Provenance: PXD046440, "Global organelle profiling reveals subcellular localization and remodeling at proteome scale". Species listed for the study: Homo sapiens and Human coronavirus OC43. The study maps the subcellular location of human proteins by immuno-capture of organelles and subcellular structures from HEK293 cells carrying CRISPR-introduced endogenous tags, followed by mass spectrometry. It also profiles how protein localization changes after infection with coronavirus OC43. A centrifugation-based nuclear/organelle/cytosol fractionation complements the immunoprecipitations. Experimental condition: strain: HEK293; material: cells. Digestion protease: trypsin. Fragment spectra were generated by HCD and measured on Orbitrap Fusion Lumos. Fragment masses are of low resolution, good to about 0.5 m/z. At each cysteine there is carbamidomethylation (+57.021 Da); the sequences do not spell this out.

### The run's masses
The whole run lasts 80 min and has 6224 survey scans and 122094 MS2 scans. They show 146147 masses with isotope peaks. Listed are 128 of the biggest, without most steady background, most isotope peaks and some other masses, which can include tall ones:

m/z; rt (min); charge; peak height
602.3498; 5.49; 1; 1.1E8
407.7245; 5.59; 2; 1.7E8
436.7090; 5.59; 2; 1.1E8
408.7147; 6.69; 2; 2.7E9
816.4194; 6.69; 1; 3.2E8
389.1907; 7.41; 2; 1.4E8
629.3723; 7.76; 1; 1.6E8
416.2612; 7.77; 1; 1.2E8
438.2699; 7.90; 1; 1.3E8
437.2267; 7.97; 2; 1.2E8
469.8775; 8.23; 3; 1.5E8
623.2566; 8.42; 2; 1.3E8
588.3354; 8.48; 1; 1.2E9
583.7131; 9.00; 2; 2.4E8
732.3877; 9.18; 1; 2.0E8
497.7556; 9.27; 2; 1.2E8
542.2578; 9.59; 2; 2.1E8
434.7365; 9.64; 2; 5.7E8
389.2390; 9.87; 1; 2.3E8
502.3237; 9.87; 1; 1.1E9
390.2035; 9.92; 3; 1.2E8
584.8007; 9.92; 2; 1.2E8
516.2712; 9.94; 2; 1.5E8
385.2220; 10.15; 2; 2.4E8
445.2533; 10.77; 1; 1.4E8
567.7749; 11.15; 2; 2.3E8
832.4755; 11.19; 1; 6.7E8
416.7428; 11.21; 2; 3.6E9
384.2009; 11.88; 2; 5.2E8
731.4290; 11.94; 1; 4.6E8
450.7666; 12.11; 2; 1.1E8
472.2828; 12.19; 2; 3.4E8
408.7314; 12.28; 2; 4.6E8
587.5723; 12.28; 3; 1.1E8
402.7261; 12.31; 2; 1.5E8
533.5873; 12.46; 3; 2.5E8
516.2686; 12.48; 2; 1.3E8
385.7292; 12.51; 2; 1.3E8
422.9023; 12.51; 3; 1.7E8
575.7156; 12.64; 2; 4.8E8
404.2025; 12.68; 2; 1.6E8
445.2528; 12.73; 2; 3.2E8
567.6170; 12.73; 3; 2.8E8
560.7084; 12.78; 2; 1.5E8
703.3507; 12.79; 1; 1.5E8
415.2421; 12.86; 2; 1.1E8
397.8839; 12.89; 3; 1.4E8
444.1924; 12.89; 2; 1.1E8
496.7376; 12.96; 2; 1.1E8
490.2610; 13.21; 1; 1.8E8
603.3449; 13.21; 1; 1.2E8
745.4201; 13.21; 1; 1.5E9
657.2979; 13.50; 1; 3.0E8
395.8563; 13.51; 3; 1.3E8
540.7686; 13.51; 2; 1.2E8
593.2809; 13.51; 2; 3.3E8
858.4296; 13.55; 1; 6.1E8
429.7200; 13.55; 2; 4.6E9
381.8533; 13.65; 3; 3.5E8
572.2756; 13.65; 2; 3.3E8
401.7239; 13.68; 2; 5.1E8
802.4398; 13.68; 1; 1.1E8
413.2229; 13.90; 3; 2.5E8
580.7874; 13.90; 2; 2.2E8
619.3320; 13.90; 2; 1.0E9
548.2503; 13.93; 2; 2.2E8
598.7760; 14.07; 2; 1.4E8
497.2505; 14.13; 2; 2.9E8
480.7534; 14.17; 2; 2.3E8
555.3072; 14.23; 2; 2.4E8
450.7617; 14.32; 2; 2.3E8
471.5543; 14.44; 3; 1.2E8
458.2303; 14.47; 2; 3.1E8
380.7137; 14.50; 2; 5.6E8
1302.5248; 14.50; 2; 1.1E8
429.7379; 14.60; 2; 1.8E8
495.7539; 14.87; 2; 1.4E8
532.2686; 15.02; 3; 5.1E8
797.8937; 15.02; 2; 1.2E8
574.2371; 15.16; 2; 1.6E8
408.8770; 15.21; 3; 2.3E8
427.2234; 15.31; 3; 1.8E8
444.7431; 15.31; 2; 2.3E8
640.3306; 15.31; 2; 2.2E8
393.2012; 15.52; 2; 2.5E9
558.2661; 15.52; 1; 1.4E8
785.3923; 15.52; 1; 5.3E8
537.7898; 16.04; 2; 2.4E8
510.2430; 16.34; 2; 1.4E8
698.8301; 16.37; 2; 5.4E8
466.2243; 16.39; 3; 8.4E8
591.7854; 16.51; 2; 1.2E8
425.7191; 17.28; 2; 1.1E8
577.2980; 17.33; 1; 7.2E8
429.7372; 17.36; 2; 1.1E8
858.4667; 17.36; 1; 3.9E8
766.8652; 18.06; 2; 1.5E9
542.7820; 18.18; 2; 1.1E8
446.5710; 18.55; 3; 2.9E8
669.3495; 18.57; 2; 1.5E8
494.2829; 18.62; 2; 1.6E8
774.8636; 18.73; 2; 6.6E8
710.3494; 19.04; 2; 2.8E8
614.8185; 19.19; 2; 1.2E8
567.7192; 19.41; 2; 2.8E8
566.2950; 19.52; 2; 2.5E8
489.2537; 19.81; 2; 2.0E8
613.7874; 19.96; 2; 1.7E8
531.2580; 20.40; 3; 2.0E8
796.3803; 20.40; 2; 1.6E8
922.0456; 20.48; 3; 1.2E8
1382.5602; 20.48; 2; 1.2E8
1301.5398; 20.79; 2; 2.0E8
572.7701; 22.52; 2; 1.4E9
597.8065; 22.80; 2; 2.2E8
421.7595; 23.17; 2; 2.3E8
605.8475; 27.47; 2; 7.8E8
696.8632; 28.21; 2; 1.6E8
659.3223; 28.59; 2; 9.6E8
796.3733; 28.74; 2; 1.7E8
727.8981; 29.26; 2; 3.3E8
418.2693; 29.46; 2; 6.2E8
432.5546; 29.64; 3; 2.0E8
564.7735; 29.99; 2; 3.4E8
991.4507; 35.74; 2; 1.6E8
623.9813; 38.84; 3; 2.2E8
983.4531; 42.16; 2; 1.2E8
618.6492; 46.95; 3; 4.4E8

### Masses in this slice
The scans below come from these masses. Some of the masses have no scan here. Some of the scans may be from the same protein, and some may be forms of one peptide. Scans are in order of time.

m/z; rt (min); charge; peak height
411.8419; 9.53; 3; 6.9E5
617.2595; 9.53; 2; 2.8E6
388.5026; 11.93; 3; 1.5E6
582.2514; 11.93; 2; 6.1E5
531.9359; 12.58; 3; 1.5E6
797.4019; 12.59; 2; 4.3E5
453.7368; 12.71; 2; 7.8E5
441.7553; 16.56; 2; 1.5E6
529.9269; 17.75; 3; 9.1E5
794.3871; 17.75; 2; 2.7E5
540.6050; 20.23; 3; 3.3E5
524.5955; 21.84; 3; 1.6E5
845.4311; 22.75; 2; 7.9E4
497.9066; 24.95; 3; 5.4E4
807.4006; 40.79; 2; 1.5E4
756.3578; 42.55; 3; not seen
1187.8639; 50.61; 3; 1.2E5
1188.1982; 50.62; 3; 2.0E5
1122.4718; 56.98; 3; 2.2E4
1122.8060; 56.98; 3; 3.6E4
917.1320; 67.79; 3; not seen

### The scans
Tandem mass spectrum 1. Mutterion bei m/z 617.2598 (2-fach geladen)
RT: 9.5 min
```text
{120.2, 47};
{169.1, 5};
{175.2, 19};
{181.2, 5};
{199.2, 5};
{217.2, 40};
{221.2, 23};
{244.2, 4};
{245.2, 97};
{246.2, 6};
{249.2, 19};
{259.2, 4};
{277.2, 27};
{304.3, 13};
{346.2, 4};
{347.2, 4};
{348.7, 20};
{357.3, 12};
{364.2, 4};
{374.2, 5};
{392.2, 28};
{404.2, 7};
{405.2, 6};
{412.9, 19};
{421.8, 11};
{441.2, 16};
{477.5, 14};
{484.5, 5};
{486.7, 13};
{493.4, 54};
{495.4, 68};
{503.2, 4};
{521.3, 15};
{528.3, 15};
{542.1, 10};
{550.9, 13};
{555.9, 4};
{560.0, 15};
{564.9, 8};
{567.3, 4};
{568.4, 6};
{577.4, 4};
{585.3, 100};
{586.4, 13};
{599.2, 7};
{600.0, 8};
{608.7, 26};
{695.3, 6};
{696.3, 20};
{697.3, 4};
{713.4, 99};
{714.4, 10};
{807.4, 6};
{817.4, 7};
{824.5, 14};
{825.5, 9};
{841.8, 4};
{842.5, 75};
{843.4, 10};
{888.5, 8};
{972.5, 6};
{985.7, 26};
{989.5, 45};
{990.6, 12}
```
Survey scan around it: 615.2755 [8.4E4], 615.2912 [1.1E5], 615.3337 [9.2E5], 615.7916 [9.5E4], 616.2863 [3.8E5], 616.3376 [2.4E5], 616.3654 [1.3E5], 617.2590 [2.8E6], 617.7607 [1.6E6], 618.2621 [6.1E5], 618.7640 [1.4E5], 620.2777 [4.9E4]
Fragment matches: Imm-F = 120.2 | y1+ = 175.2 | a2+ = 217.2 | b2+ = 245.2 | y2+ = 304.3 | y6++ = 357.3 | a3+ = 364.2 | b3-H2O+ = 374.2 | b3+ = 392.2 | y7-H2O++ = 412.9 | y7++ = 421.8 | y3+ = 441.2 | y8++ = 495.4 | b4-H2O+ = 503.2 | b4+ = 521.3 | y4+ = 528.3 | y9++ = 560.0 | y5-H2O+ = 567.3 | y5+ = 585.3 | y5+ 13C = 586.4 | y6+ = 713.4 | y6+ 13C = 714.4 | y7-H2O+ = 824.5 | y7-H2O+ 13C = 825.5 | y7+ = 842.5 | y7+ 13C = 843.4 | y8-NH3+ = 972.5 | y8+ = 989.5 | y8+ 13C = 990.6
Candidates, best first:
  DEFEQGSHER (confidence 99%)
From: a variant or close relative of Zinc finger and BTB domain-containing protein 21 (ZBTB21, Q9ULJ3)

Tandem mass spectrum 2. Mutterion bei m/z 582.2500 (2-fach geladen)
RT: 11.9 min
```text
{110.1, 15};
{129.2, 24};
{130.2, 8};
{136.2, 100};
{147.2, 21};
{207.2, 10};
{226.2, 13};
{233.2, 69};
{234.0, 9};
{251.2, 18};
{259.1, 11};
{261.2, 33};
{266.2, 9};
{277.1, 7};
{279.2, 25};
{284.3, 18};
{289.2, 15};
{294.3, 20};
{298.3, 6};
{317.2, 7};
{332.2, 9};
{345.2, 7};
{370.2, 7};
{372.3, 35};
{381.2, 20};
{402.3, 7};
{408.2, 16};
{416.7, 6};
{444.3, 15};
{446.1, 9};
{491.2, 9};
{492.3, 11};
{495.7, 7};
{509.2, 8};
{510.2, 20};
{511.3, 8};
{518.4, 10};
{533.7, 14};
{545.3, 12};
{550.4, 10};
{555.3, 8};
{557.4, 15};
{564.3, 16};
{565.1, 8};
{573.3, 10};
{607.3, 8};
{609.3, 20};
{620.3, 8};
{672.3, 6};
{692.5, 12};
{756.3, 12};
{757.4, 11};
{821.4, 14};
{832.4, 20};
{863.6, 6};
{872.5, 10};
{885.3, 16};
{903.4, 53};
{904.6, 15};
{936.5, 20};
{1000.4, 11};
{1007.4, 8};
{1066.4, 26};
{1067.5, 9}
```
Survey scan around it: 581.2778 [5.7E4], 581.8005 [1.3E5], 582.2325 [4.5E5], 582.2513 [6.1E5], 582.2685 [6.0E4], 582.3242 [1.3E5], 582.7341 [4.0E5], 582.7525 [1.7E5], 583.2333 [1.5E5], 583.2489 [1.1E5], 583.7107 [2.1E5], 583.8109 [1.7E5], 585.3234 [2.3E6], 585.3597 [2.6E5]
Fragment matches: Imm-H = 110.1 | y1-H2O+ = 129.2 | Imm-Y = 136.2 | y1+ = 147.2 | a2+ = 233.2 | b2+ = 261.2 | y2-H2O+ = 266.2 | y4++ = 279.2 | y2+ = 284.3 | b3+ = 332.2 | y6++ = 416.7 | y3+ = 444.3 | b4+ = 492.3 | b8++ = 509.2 | y4+ = 557.4 | prec-H2O++ = 573.3 | b5+ = 607.3 | y5+ = 672.3 | y6+ = 832.4 | y7+ = 903.4 | y7+ 13C = 904.6 | y8+ = 1066.4 | y8+ 13C = 1067.5
Candidates, best first:
  PYACDICHK (confidence 99%)
From: Zinc finger and BTB domain-containing protein 21 (ZBTB21, Q9ULJ3)

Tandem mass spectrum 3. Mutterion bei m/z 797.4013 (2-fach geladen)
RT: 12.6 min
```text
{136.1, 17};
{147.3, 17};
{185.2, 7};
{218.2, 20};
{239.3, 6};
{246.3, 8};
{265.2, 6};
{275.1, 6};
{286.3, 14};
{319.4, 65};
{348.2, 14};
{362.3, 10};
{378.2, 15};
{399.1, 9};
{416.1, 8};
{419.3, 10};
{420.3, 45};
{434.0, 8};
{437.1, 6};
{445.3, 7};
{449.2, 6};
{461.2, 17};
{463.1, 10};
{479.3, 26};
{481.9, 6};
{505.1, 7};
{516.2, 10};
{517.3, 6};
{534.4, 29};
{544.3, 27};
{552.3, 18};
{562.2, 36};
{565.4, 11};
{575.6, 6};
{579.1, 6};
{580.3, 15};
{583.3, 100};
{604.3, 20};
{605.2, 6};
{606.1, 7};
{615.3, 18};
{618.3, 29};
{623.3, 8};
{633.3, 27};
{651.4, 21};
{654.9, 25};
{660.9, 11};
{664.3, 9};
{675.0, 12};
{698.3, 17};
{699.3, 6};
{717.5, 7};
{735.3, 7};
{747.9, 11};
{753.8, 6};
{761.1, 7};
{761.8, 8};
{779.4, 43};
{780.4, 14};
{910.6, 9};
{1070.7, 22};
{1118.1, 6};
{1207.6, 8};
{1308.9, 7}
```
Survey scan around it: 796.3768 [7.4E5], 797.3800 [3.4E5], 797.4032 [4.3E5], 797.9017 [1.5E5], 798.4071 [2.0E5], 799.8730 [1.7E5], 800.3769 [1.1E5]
Fragment matches: y1+ = 147.3 | y2+ = 246.3 | b2+ = 286.3 | y4+ = 416.1 | y10++ = 604.3 | y11++ = 654.9 | b11++ = 675.0 | y12++ = 747.9 | y8+ = 910.6 | y9+ = 1070.7 | y11+ = 1308.9
Candidates, best first:
  VWTHCQTQHGIVK (confidence 99%)
From: Zinc finger and BTB domain-containing protein 21 (ZBTB21, Q9ULJ3)

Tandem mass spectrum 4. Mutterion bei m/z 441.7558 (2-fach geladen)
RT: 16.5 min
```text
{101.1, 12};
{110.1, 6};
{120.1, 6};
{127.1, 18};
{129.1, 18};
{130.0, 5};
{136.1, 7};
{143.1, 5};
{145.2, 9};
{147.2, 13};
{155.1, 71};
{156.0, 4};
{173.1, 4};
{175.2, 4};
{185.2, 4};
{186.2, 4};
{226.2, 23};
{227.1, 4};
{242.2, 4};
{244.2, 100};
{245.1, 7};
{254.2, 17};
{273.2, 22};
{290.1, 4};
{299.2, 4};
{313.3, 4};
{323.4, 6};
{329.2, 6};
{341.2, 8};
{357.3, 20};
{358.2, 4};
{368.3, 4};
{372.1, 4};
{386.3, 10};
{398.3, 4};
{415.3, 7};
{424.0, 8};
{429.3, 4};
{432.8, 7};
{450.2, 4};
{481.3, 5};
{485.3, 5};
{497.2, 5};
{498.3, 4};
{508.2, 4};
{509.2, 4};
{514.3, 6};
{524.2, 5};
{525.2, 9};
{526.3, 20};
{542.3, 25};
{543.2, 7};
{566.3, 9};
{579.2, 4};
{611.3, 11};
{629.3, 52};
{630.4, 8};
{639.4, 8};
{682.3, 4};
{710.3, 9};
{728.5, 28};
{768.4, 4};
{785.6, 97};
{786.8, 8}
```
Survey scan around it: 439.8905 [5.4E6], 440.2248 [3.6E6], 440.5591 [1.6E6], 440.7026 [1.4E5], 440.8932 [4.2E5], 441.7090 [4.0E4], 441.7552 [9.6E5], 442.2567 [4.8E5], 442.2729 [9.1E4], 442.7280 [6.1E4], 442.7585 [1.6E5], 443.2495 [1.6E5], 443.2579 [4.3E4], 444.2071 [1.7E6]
Fragment matches: a2+ = 127.1 | y1-H2O+ = 129.1 | y1+ = 147.2 | b2+ = 155.1 | a3+ or y2-H2O+ = 226.2 | y2+ = 244.2 | b3+ = 254.2 | a4+ = 313.3 | b4+ = 341.2 | y3+ = 357.3 | y3+ 13C = 358.2 | b5+ = 398.3 | y4+ = 485.3 | b6-H2O+ = 508.2 | b6-NH3+ = 509.2 | b6+ = 526.3 | y5+ = 542.3 | y5+ 13C = 543.2 | y6-H2O+ or a7+ = 611.3 | y6+ = 629.3 | y6+ 13C = 630.4 | b7+ = 639.4 | y7+ = 728.5 | y8+ = 785.6
Candidates, best first:
  PGVSGQLPK (confidence 99%)
From: Zinc finger and BTB domain-containing protein 21 (ZBTB21, Q9ULJ3)

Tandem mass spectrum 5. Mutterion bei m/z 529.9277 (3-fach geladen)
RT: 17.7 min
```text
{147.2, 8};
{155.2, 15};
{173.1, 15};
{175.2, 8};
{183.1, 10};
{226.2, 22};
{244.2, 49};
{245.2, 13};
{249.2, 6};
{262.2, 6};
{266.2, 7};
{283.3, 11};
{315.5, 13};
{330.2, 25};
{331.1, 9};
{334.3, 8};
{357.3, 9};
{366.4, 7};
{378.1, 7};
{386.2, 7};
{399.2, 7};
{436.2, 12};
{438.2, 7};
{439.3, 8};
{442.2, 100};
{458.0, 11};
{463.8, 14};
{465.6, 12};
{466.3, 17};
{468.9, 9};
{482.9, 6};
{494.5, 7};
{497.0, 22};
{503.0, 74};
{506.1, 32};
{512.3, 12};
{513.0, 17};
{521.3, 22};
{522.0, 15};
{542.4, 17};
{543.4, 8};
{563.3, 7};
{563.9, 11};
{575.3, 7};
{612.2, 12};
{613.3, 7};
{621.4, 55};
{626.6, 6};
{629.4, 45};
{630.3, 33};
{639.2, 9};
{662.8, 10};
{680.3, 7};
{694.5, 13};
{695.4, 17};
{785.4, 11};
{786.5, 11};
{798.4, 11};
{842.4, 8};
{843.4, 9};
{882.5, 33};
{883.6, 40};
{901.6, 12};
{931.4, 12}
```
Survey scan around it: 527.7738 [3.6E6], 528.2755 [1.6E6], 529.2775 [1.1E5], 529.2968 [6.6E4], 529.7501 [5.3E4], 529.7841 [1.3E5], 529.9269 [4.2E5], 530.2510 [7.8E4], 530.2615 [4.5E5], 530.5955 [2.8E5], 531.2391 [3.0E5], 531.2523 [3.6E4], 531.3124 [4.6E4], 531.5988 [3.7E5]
Compared with scan 4, this peptide measures about 705.26 Da heavier. Shared peaks include that scan's y1+, y2+, y3+, y5+, y6+ and y8+.
Fragment matches: y1+ = 147.2 | a2+ = 173.1 | b2-H2O+ = 183.1 | y2-H2O+ = 226.2 | y2+ = 244.2 | y6++ = 315.5 | b3-H2O+ = 330.2 | y3+ = 357.3 | y9++ = 442.2 | y10++ = 506.1 | y5+ = 542.4 | y11++ = 563.3 | y6+ = 629.4 | y13++ = 694.5 | y8+ = 785.4 | b8-H2O+ = 842.4 | y9+ = 882.5
Candidates, best first:
  EAM(+15.99)DDKPGVSGQLPK (confidence 99%)
From: Zinc finger and BTB domain-containing protein 21 (ZBTB21, Q9ULJ3)

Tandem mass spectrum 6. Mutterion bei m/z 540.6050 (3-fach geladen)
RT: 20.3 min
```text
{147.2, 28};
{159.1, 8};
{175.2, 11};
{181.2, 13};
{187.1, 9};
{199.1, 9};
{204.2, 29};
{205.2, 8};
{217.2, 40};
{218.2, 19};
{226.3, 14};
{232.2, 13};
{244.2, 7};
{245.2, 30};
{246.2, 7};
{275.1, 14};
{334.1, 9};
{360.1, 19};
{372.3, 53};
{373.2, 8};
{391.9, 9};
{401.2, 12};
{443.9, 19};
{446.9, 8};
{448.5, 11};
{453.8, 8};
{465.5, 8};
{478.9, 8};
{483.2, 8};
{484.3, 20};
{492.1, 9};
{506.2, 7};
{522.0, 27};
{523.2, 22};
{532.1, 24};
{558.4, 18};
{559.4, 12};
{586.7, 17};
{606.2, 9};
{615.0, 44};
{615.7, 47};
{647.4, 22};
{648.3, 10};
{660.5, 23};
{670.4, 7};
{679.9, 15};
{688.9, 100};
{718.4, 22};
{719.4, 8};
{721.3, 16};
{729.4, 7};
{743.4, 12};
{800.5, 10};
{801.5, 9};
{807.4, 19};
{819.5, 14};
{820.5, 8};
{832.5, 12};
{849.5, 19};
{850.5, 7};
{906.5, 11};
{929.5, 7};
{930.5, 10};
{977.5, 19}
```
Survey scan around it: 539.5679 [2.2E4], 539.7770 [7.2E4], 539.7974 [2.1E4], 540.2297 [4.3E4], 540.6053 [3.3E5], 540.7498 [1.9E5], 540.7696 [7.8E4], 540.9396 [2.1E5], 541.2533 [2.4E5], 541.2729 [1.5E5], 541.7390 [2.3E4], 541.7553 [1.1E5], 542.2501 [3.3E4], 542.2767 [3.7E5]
Fragment matches: y1+ = 147.2 | a2+ = 217.2 | b2+ = 245.2 | y2+ = 275.1 | y6++ or y3-NH3+ = 372.3 | y8++ = 465.5 | y9++ = 522.0 | y11++ = 615.0 | y12++ = 688.9 | y6+ = 743.4 | y7+ = 800.5 | y8+ = 929.5
Candidates, best first:
  DEFGELEGTRPNKK (confidence 99%)
From: Zinc finger and BTB domain-containing protein 21 (ZBTB21, Q9ULJ3)

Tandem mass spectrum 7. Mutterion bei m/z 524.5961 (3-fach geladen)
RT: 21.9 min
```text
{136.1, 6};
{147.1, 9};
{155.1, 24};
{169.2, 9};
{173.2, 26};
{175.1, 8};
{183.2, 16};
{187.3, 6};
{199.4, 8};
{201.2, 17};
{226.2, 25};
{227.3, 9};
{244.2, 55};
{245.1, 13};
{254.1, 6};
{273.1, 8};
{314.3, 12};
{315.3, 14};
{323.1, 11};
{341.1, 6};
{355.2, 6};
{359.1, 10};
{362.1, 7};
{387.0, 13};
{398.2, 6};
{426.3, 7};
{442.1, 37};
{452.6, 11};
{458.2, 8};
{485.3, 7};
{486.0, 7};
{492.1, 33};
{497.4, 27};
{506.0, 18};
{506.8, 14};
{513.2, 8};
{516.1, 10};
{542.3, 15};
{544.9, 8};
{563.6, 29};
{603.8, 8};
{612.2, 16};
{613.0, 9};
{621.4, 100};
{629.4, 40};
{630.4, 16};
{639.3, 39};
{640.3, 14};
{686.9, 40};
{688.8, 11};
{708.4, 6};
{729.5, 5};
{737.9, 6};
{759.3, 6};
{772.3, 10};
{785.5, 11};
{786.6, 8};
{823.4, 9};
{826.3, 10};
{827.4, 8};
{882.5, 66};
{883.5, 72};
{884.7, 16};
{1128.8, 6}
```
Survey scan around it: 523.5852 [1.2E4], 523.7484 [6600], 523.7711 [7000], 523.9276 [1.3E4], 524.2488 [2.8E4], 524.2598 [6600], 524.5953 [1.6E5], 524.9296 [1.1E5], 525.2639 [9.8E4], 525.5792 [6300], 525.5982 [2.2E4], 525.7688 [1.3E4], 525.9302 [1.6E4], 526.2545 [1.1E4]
Relative to scan 5, the neutral mass is about 15.99 Da lighter. Recurring here: scan 5's y5+, y6+, y6++, y8+, y9+, y9++, y10++ and y11++.
Fragment matches: y1+ = 147.1 | a2+ = 173.2 | b2-H2O+ = 183.2 | b2+ = 201.2 | y2-H2O+ = 226.2 | y2+ = 244.2 | y6++ = 315.3 | y9++ = 442.1 | y13+++ = 458.2 | y4+ = 485.3 | y10++ = 506.0 | b10++ = 516.1 | y5+ = 542.3 | y11++ = 563.6 | y6+ = 629.4 | y6+ 13C = 630.4 | y8+ = 785.5 | y9+ = 882.5
Candidates, best first:
  EAMDDKPGVSGQLPK (confidence 99%)
From: Zinc finger and BTB domain-containing protein 21 (ZBTB21, Q9ULJ3)

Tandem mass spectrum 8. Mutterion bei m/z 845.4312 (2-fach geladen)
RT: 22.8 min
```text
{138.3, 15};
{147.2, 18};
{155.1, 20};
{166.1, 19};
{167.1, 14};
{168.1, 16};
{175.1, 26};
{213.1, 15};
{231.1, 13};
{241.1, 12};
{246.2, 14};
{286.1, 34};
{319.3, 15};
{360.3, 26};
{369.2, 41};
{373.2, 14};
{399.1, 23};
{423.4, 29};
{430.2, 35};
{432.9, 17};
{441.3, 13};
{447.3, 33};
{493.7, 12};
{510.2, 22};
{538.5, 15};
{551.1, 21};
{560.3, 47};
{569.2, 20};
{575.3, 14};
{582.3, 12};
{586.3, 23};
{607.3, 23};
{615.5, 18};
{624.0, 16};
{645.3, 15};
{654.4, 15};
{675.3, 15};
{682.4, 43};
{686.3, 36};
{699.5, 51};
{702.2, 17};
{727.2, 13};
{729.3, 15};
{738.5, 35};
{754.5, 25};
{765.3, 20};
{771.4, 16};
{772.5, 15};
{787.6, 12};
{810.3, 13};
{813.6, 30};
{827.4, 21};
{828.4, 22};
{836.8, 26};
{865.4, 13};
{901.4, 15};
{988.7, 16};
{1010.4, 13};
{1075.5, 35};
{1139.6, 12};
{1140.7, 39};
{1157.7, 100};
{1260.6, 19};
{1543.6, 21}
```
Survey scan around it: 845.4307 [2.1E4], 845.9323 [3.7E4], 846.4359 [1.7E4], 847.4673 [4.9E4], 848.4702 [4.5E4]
Fragment matches: y1+ = 147.2 | b2+ = 155.1 | b4+ = 430.2 | y10++ = 538.5 | y5+ = 615.5 | y6+ = 686.3 | b7+ = 702.2 | b8-H2O+ = 771.4 | y8+ = 901.4 | y9+ = 988.7 | y10+ = 1075.5 | y12+ = 1260.6 | b15+ = 1543.6
Candidates, best first:
  PGFQGQSSSQAQQVIK (confidence 99%)
From: Zinc finger and BTB domain-containing protein 21 (ZBTB21, Q9ULJ3)

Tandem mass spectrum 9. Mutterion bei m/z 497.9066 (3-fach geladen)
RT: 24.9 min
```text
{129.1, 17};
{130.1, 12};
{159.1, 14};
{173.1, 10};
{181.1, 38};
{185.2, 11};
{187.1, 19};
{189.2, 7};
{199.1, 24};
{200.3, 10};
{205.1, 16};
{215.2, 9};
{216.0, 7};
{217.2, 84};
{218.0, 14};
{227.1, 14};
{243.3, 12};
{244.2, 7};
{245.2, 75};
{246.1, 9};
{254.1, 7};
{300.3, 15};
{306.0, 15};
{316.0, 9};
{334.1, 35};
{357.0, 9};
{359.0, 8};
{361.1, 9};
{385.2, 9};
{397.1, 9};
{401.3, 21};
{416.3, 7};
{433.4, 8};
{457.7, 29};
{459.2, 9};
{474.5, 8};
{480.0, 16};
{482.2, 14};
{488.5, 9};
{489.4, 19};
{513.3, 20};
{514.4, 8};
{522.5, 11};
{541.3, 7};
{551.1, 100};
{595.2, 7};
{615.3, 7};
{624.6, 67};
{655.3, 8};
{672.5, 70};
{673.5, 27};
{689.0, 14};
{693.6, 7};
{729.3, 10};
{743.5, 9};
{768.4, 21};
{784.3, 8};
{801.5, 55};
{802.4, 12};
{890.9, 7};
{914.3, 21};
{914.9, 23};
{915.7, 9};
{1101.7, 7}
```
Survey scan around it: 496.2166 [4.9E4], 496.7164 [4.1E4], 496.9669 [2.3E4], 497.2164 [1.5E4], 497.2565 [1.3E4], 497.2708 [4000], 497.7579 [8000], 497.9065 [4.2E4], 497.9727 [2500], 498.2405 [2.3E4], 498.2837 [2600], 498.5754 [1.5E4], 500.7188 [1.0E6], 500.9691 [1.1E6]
Against scan 6, the neutral mass is about 128.10 Da lighter. Recurring here: that scan's b2+. Shifted by that mass, divided by the ion's charge: that scan's y7+ to 672.5 (y6+ here), y8+ to 801.5 (y7+ here), y8++ to 401.3 (y7++ here), y9++ to 457.7 (y8++ here), y11++ to 551.1 (y10++ here).
Fragment matches: y1-H2O+ = 129.1 | a2+ = 217.2 | b2-H2O+ = 227.1 | y2-H2O+ = 243.3 | b2+ = 245.2 | y7++ = 401.3 | y8++ = 457.7 | y9++ = 522.5 | y10++ = 551.1 | y11++ = 624.6 | y6+ = 672.5 | y12++ = 689.0 | y7+ = 801.5 | y7+ 13C = 802.4
Candidates, best first:
  DEFGELEGTRPNK (confidence 99%)
From: Zinc finger and BTB domain-containing protein 21 (ZBTB21, Q9ULJ3)

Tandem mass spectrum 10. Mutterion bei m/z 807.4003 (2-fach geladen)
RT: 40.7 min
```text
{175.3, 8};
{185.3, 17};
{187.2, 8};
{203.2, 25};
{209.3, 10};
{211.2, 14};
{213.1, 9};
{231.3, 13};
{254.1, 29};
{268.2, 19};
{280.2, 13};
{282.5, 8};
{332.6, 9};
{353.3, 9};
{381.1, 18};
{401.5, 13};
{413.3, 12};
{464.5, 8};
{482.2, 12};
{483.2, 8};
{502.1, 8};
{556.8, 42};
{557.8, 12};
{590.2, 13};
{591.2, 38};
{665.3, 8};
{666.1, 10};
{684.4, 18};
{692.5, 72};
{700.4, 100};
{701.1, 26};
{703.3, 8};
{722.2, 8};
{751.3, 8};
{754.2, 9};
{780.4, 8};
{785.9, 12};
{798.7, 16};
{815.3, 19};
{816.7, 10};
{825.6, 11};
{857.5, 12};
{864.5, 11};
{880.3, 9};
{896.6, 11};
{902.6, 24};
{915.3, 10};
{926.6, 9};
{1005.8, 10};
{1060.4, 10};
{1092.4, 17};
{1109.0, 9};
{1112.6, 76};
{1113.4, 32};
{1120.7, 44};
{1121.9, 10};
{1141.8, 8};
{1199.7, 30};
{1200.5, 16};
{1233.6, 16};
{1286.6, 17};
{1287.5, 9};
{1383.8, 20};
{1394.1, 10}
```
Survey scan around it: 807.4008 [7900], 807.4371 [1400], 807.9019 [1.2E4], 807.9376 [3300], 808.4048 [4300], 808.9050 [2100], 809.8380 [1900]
Fragment matches: y1+ = 175.3 | a2+ = 203.2 | b2-H2O+ = 213.1 | b2+ = 231.3 | y3+ = 401.5 | b5+ = 502.1 | y10++ = 556.8 | y11-H2O++ = 591.2 | y13++ = 692.5 | y6+ = 700.4 | prec-H2O++ = 798.7 | y7+ = 815.3 | y8+ = 902.6 | y10+ = 1112.6 | y11+ = 1199.7 | y11+ 13C = 1200.5 | y12+ = 1286.6 | y12+ 13C = 1287.5 | y13+ = 1383.8
Candidates, best first:
  TEPSSPLSDPSDIIR (confidence 99%)
From: Zinc finger and BTB domain-containing protein 21 (ZBTB21, Q9ULJ3)

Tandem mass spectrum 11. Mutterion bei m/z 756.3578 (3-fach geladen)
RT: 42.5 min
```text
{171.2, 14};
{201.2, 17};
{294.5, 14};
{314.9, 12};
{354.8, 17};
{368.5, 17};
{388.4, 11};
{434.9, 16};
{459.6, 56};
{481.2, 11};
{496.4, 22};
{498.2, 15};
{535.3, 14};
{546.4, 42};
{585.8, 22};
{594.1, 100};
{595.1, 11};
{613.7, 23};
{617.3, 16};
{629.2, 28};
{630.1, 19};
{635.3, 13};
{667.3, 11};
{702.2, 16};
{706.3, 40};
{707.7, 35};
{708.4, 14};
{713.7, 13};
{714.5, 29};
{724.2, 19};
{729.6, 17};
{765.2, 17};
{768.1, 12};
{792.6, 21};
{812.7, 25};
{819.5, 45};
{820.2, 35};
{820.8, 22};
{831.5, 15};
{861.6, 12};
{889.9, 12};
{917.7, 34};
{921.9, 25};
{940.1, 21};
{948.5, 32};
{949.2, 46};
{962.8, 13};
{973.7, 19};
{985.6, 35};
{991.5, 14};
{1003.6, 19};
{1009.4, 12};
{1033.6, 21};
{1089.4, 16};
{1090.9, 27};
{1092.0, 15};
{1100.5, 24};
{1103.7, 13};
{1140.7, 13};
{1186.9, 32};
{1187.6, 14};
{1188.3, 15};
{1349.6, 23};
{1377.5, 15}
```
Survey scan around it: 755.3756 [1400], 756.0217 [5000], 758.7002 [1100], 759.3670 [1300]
Fragment matches: b11-H2O++ = 496.4 | y5+ = 546.4 | y11++ = 594.1 | y6+ = 706.3 | y7+ = 819.5 | b11+ = 1009.4 | y10+ = 1089.4 | y11+ = 1186.9
Candidates, best first:
  SSQGSSSVSSDAPGNVLCALSQK with an M+1 precursor (confidence 75%)
From: Zinc finger and BTB domain-containing protein 21 (ZBTB21, Q9ULJ3), if the peptide is right

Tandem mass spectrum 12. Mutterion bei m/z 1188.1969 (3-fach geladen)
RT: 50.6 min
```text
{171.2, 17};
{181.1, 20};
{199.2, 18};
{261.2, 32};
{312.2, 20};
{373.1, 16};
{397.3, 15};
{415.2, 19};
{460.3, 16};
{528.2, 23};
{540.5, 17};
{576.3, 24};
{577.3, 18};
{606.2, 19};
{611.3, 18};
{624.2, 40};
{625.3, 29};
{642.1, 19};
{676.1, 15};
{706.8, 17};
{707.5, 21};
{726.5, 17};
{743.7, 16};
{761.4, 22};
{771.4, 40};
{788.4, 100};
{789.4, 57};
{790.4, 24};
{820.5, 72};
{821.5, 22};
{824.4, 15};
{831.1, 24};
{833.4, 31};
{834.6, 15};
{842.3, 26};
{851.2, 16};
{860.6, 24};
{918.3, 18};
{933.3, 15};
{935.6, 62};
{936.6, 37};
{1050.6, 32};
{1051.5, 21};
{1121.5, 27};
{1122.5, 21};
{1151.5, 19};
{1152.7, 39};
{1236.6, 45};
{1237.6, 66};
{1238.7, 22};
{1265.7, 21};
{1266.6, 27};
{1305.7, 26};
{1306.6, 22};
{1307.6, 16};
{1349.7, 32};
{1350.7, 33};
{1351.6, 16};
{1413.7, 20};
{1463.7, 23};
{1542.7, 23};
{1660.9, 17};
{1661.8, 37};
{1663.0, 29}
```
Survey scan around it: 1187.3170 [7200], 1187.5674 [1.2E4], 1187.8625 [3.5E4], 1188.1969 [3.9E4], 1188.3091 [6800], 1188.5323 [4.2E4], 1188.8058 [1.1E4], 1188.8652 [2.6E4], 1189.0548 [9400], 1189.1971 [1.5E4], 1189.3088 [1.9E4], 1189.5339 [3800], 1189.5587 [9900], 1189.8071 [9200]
Fragment matches: y2+ = 261.2 | y5+ = 576.3 | b6-H2O+ = 606.2 | b6+ = 624.2 | b13++ = 706.8 | b14++ or y7-NH3+ = 771.4 | y7+ = 788.4 | y7+ 13C = 789.4 | b8+ = 820.5 | b8+ 13C = 821.5 | y15++ = 831.1 | y17++ or y8-NH3+ = 918.3 | y8+ = 935.6 | y8+ 13C = 936.6 | y9+ or b20++ = 1050.6 | y10+ = 1121.5 | y10+ 13C = 1122.5 | b11+ = 1151.5 | y11+ = 1236.6 | a12+ = 1237.6 | b12+ = 1265.7 | y12+ = 1349.7 | y12+ 13C = 1350.7 | y15+ = 1660.9
Candidates, best first:
  VNEHGSPVSEDNFEEGSSPTLLDADFPDSDLNK with an M+1 precursor (confidence 30%)
  VNEHGSPVSEDNFEEGSSPTLLDADFPDSDLN(+0.98)K (confidence 30%)
  VNEHGSPVSEDN(+0.98)FEEGSSPTLLDADFPDSDLNK (confidence 5%)
From: Zinc finger and BTB domain-containing protein 21 (ZBTB21, Q9ULJ3), if the peptide is right

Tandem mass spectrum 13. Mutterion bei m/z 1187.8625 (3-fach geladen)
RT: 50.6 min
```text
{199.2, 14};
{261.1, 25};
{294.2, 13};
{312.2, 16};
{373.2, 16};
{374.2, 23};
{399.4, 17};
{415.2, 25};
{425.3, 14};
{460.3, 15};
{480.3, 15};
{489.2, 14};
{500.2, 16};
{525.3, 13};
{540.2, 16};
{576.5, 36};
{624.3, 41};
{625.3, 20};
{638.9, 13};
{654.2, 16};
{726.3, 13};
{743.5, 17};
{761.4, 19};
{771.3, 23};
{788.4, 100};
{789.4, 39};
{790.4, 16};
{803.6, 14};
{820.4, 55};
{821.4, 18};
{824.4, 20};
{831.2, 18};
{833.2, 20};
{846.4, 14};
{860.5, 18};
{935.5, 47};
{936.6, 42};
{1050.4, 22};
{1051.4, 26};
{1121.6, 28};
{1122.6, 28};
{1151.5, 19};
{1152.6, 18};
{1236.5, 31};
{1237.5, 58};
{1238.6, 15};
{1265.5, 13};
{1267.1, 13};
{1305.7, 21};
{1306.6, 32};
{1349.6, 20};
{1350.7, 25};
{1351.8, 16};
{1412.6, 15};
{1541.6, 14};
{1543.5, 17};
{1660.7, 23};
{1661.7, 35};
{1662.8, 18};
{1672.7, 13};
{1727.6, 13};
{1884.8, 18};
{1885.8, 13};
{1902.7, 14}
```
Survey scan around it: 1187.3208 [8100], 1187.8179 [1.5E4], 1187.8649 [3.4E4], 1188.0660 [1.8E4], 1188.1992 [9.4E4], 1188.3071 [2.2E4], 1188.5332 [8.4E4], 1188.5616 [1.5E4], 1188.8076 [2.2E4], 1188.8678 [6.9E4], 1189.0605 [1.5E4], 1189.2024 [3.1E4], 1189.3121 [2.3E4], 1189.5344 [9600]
Fragment matches: y2+ = 261.1 | y3+ = 374.2 | b4+ = 480.3 | y4+ = 489.2 | y5+ or b11++ = 576.5 | b6+ = 624.3 | b6+ 13C = 625.3 | b14++ or y7-NH3+ = 771.3 | y7+ = 788.4 | y7+ 13C = 789.4 | b8+ = 820.4 | b8+ 13C = 821.4 | y15++ = 831.2 | y8+ = 935.5 | y9+ or b20++ = 1050.4 | y10+ = 1121.6 | b11+ = 1151.5 | y11+ = 1236.5 | a12+ = 1237.5 | b12+ = 1265.5 | y12+ = 1349.6 | b13+ = 1412.6 | b14+ or y29++ = 1541.6 | y15+ = 1660.7 | b16+ = 1727.6
Candidates, best first:
  VNEHGSPVSEDNFEEGSSPTLLDADFPDSDLNK (confidence 99%)
From: Zinc finger and BTB domain-containing protein 21 (ZBTB21, Q9ULJ3)

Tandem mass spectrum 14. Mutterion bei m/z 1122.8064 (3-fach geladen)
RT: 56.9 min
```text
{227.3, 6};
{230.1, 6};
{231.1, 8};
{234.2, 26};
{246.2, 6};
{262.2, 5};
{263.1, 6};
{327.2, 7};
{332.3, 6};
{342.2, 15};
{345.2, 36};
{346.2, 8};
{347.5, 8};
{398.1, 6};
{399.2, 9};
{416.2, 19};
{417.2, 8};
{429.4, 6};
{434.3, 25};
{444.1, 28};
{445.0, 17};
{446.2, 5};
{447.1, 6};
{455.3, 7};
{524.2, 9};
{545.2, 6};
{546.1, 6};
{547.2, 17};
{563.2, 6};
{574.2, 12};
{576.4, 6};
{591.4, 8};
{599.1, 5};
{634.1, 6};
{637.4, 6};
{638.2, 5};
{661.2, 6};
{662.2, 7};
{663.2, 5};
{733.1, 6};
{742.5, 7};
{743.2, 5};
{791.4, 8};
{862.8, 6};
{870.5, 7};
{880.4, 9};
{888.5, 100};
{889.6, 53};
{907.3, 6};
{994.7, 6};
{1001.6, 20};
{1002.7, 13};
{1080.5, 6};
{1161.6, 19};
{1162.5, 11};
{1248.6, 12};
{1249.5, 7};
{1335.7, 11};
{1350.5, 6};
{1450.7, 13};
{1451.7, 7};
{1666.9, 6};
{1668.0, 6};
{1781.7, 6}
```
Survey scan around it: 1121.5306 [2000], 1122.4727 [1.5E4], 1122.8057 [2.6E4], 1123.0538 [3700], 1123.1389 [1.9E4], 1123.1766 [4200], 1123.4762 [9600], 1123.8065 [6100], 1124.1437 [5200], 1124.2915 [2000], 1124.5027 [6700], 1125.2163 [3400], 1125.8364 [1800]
Fragment matches: b2+ = 231.1 | y2+ = 234.2 | b3+ = 345.2 | a4+ or y4-H2O+ = 416.2 | y4+ = 434.3 | b4+ = 444.1 | y5+ = 547.2 | a5+ = 563.2 | b5-NH3+ = 574.2 | b5+ = 591.4 | b6-NH3+ = 661.2 | y7+ = 791.4 | y8-H2O+ = 870.5 | b8+ = 880.4 | y8+ = 888.5 | y8+ 13C = 889.6 | y9+ = 1001.6 | y9+ 13C = 1002.7 | y10+ = 1161.6 | y10+ 13C = 1162.5 | y11+ = 1248.6 | y11+ 13C = 1249.5 | y12+ = 1335.7 | y13+ = 1450.7 | y13+ 13C = 1451.7 | y15+ = 1666.9 | y15+ 13C = 1668.0 | y16+ = 1781.7
Candidates, best first:
  DDNVFSDSSEQVNFDSEDSSCLPEDLSLSK with an M+1 precursor (confidence 80%)
  DDNVFSDSSEQVN(+0.98)FDSEDSSCLPEDLSLSK (confidence 10%)
From: Zinc finger and BTB domain-containing protein 21 (ZBTB21, Q9ULJ3)

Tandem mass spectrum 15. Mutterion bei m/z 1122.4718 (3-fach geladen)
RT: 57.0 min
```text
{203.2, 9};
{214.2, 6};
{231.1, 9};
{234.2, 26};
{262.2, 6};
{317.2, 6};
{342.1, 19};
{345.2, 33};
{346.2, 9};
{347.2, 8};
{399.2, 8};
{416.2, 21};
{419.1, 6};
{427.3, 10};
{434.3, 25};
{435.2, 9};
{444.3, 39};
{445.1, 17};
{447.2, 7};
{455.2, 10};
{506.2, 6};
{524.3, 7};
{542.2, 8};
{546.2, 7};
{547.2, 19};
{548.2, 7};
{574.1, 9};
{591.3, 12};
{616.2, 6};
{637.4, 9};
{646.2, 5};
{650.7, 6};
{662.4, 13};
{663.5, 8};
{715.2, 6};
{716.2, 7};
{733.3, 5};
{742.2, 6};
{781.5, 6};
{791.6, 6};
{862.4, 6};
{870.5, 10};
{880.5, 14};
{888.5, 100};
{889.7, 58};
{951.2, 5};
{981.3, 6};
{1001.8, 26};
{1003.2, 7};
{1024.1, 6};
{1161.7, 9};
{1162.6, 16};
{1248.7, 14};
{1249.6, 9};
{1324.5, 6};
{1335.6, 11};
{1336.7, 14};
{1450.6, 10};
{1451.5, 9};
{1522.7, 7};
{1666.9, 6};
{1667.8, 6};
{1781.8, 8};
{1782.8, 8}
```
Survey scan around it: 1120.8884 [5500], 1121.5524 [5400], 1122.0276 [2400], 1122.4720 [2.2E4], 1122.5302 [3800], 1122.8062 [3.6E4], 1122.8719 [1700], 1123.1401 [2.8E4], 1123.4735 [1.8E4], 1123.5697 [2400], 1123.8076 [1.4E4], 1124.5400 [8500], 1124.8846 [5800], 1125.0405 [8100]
Fragment matches: a2+ = 203.2 | b2+ = 231.1 | y2+ = 234.2 | a3+ = 317.2 | b3+ = 345.2 | y4-H2O+ or a4+ = 416.2 | y4+ = 434.3 | y4+ 13C = 435.2 | b4+ = 444.3 | y5+ = 547.2 | y5+ 13C = 548.2 | b5-NH3+ = 574.1 | b5+ = 591.3 | y6+ = 662.4 | y7+ = 791.6 | b8-H2O+ = 862.4 | y8-H2O+ = 870.5 | b8+ = 880.5 | y8+ = 888.5 | y8+ 13C = 889.7 | y9+ = 1001.8 | y10+ = 1161.7 | y11+ = 1248.7 | y11+ 13C = 1249.6 | y12+ = 1335.6 | y13+ = 1450.6 | y13+ 13C = 1451.5 | y15+ = 1666.9 | y15+ 13C = 1667.8 | y16+ = 1781.8 | y16+ 13C = 1782.8
Candidates, best first:
  DDNVFSDSSEQVNFDSEDSSCLPEDLSLSK (confidence 99%)
From: Zinc finger and BTB domain-containing protein 21 (ZBTB21, Q9ULJ3)

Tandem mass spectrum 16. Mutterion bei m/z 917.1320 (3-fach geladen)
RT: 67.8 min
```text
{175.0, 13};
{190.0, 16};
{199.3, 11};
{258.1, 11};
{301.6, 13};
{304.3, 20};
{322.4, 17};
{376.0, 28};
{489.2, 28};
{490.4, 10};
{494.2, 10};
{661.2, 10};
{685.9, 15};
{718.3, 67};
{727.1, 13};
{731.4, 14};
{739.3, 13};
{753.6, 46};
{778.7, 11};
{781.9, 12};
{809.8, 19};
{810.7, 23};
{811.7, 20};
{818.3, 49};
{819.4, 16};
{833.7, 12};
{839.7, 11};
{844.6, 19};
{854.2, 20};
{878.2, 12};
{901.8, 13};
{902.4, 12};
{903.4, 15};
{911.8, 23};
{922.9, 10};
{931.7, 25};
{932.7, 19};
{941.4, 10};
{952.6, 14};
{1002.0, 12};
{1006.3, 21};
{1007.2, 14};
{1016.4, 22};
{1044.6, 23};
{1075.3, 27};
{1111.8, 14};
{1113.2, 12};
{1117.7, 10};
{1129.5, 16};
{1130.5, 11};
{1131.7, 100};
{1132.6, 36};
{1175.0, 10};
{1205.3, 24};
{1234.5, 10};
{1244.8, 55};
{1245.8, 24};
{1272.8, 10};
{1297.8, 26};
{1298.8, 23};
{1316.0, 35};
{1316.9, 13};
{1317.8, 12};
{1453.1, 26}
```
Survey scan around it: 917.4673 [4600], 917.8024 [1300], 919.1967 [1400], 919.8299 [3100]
Fragment matches: y1+ = 175.0 | b1+ = 190.0 | y2+ = 304.3 | b3+ = 376.0 | b4+ = 489.2 | b12++ = 718.3 | y13++ = 727.1 | y6+ = 731.4 | b6+ = 739.3 | b13++ = 753.6 | y7+ = 818.3 | y7+ 13C = 819.4 | b15-H2O++ = 844.6 | b7+ = 902.4 | y8+ = 931.7 | y8+ 13C = 932.7 | y18++ = 1006.3 | y9+ = 1044.6 | b9+ = 1129.5 | b9+ 13C = 1130.5 | y10+ = 1131.7 | y10+ 13C = 1132.6 | y11+ = 1244.8 | y11+ 13C = 1245.8 | b11+ or y12-H2O+ = 1297.8 | y12+ = 1316.0 | y12+ 13C = 1316.9
Candidates, best first:
  (+42.01)-M(+15.99)EGLLHYINPAHAISLLSALNEER (confidence 99%)
From: Zinc finger and BTB domain-containing protein 21 (ZBTB21, Q9ULJ3)

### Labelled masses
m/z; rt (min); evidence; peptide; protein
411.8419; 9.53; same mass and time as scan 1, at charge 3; DEFEQGSHER; a variant or close relative of ZBTB21
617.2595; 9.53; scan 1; DEFEQGSHER; a variant or close relative of ZBTB21
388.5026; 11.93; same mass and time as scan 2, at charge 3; PYACDICHK; ZBTB21
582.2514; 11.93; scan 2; PYACDICHK; ZBTB21
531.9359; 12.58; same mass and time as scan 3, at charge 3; VWTHCQTQHGIVK; ZBTB21
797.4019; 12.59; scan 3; VWTHCQTQHGIVK; ZBTB21
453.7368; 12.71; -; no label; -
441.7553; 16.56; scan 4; PGVSGQLPK; ZBTB21
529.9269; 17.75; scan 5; EAM(+15.99)DDKPGVSGQLPK; ZBTB21
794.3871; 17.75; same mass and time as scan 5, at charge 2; EAM(+15.99)DDKPGVSGQLPK; ZBTB21
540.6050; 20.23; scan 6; DEFGELEGTRPNKK; ZBTB21
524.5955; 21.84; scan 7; EAMDDKPGVSGQLPK; ZBTB21
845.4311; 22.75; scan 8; PGFQGQSSSQAQQVIK; ZBTB21
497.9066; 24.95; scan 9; DEFGELEGTRPNK; ZBTB21
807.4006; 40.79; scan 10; TEPSSPLSDPSDIIR; ZBTB21
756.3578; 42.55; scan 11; SSQGSSSVSSDAPGNVLCALSQK with an M+1 precursor (uncertain); ZBTB21, if the peptide is right
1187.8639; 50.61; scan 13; VNEHGSPVSEDNFEEGSSPTLLDADFPDSDLNK; ZBTB21
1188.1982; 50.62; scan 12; VNEHGSPVSEDNFEEGSSPTLLDADFPDSDLNK with an M+1 precursor (only a guess); ZBTB21, if the peptide is right
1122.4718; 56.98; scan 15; DDNVFSDSSEQVNFDSEDSSCLPEDLSLSK; ZBTB21
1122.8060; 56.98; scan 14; DDNVFSDSSEQVNFDSEDSSCLPEDLSLSK with an M+1 precursor (uncertain); ZBTB21
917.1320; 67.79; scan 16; (+42.01)-M(+15.99)EGLLHYINPAHAISLLSALNEER; ZBTB21

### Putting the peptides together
- Scans 1, 2, 3, 4, 5, 6, 7, 8, 9, 10, 13, 14, 15 and 16: 12 peptides of Zinc finger and BTB domain-containing protein 21 (ZBTB21, Q9ULJ3) or of its close relatives. Scans 11 and 12 may belong here too.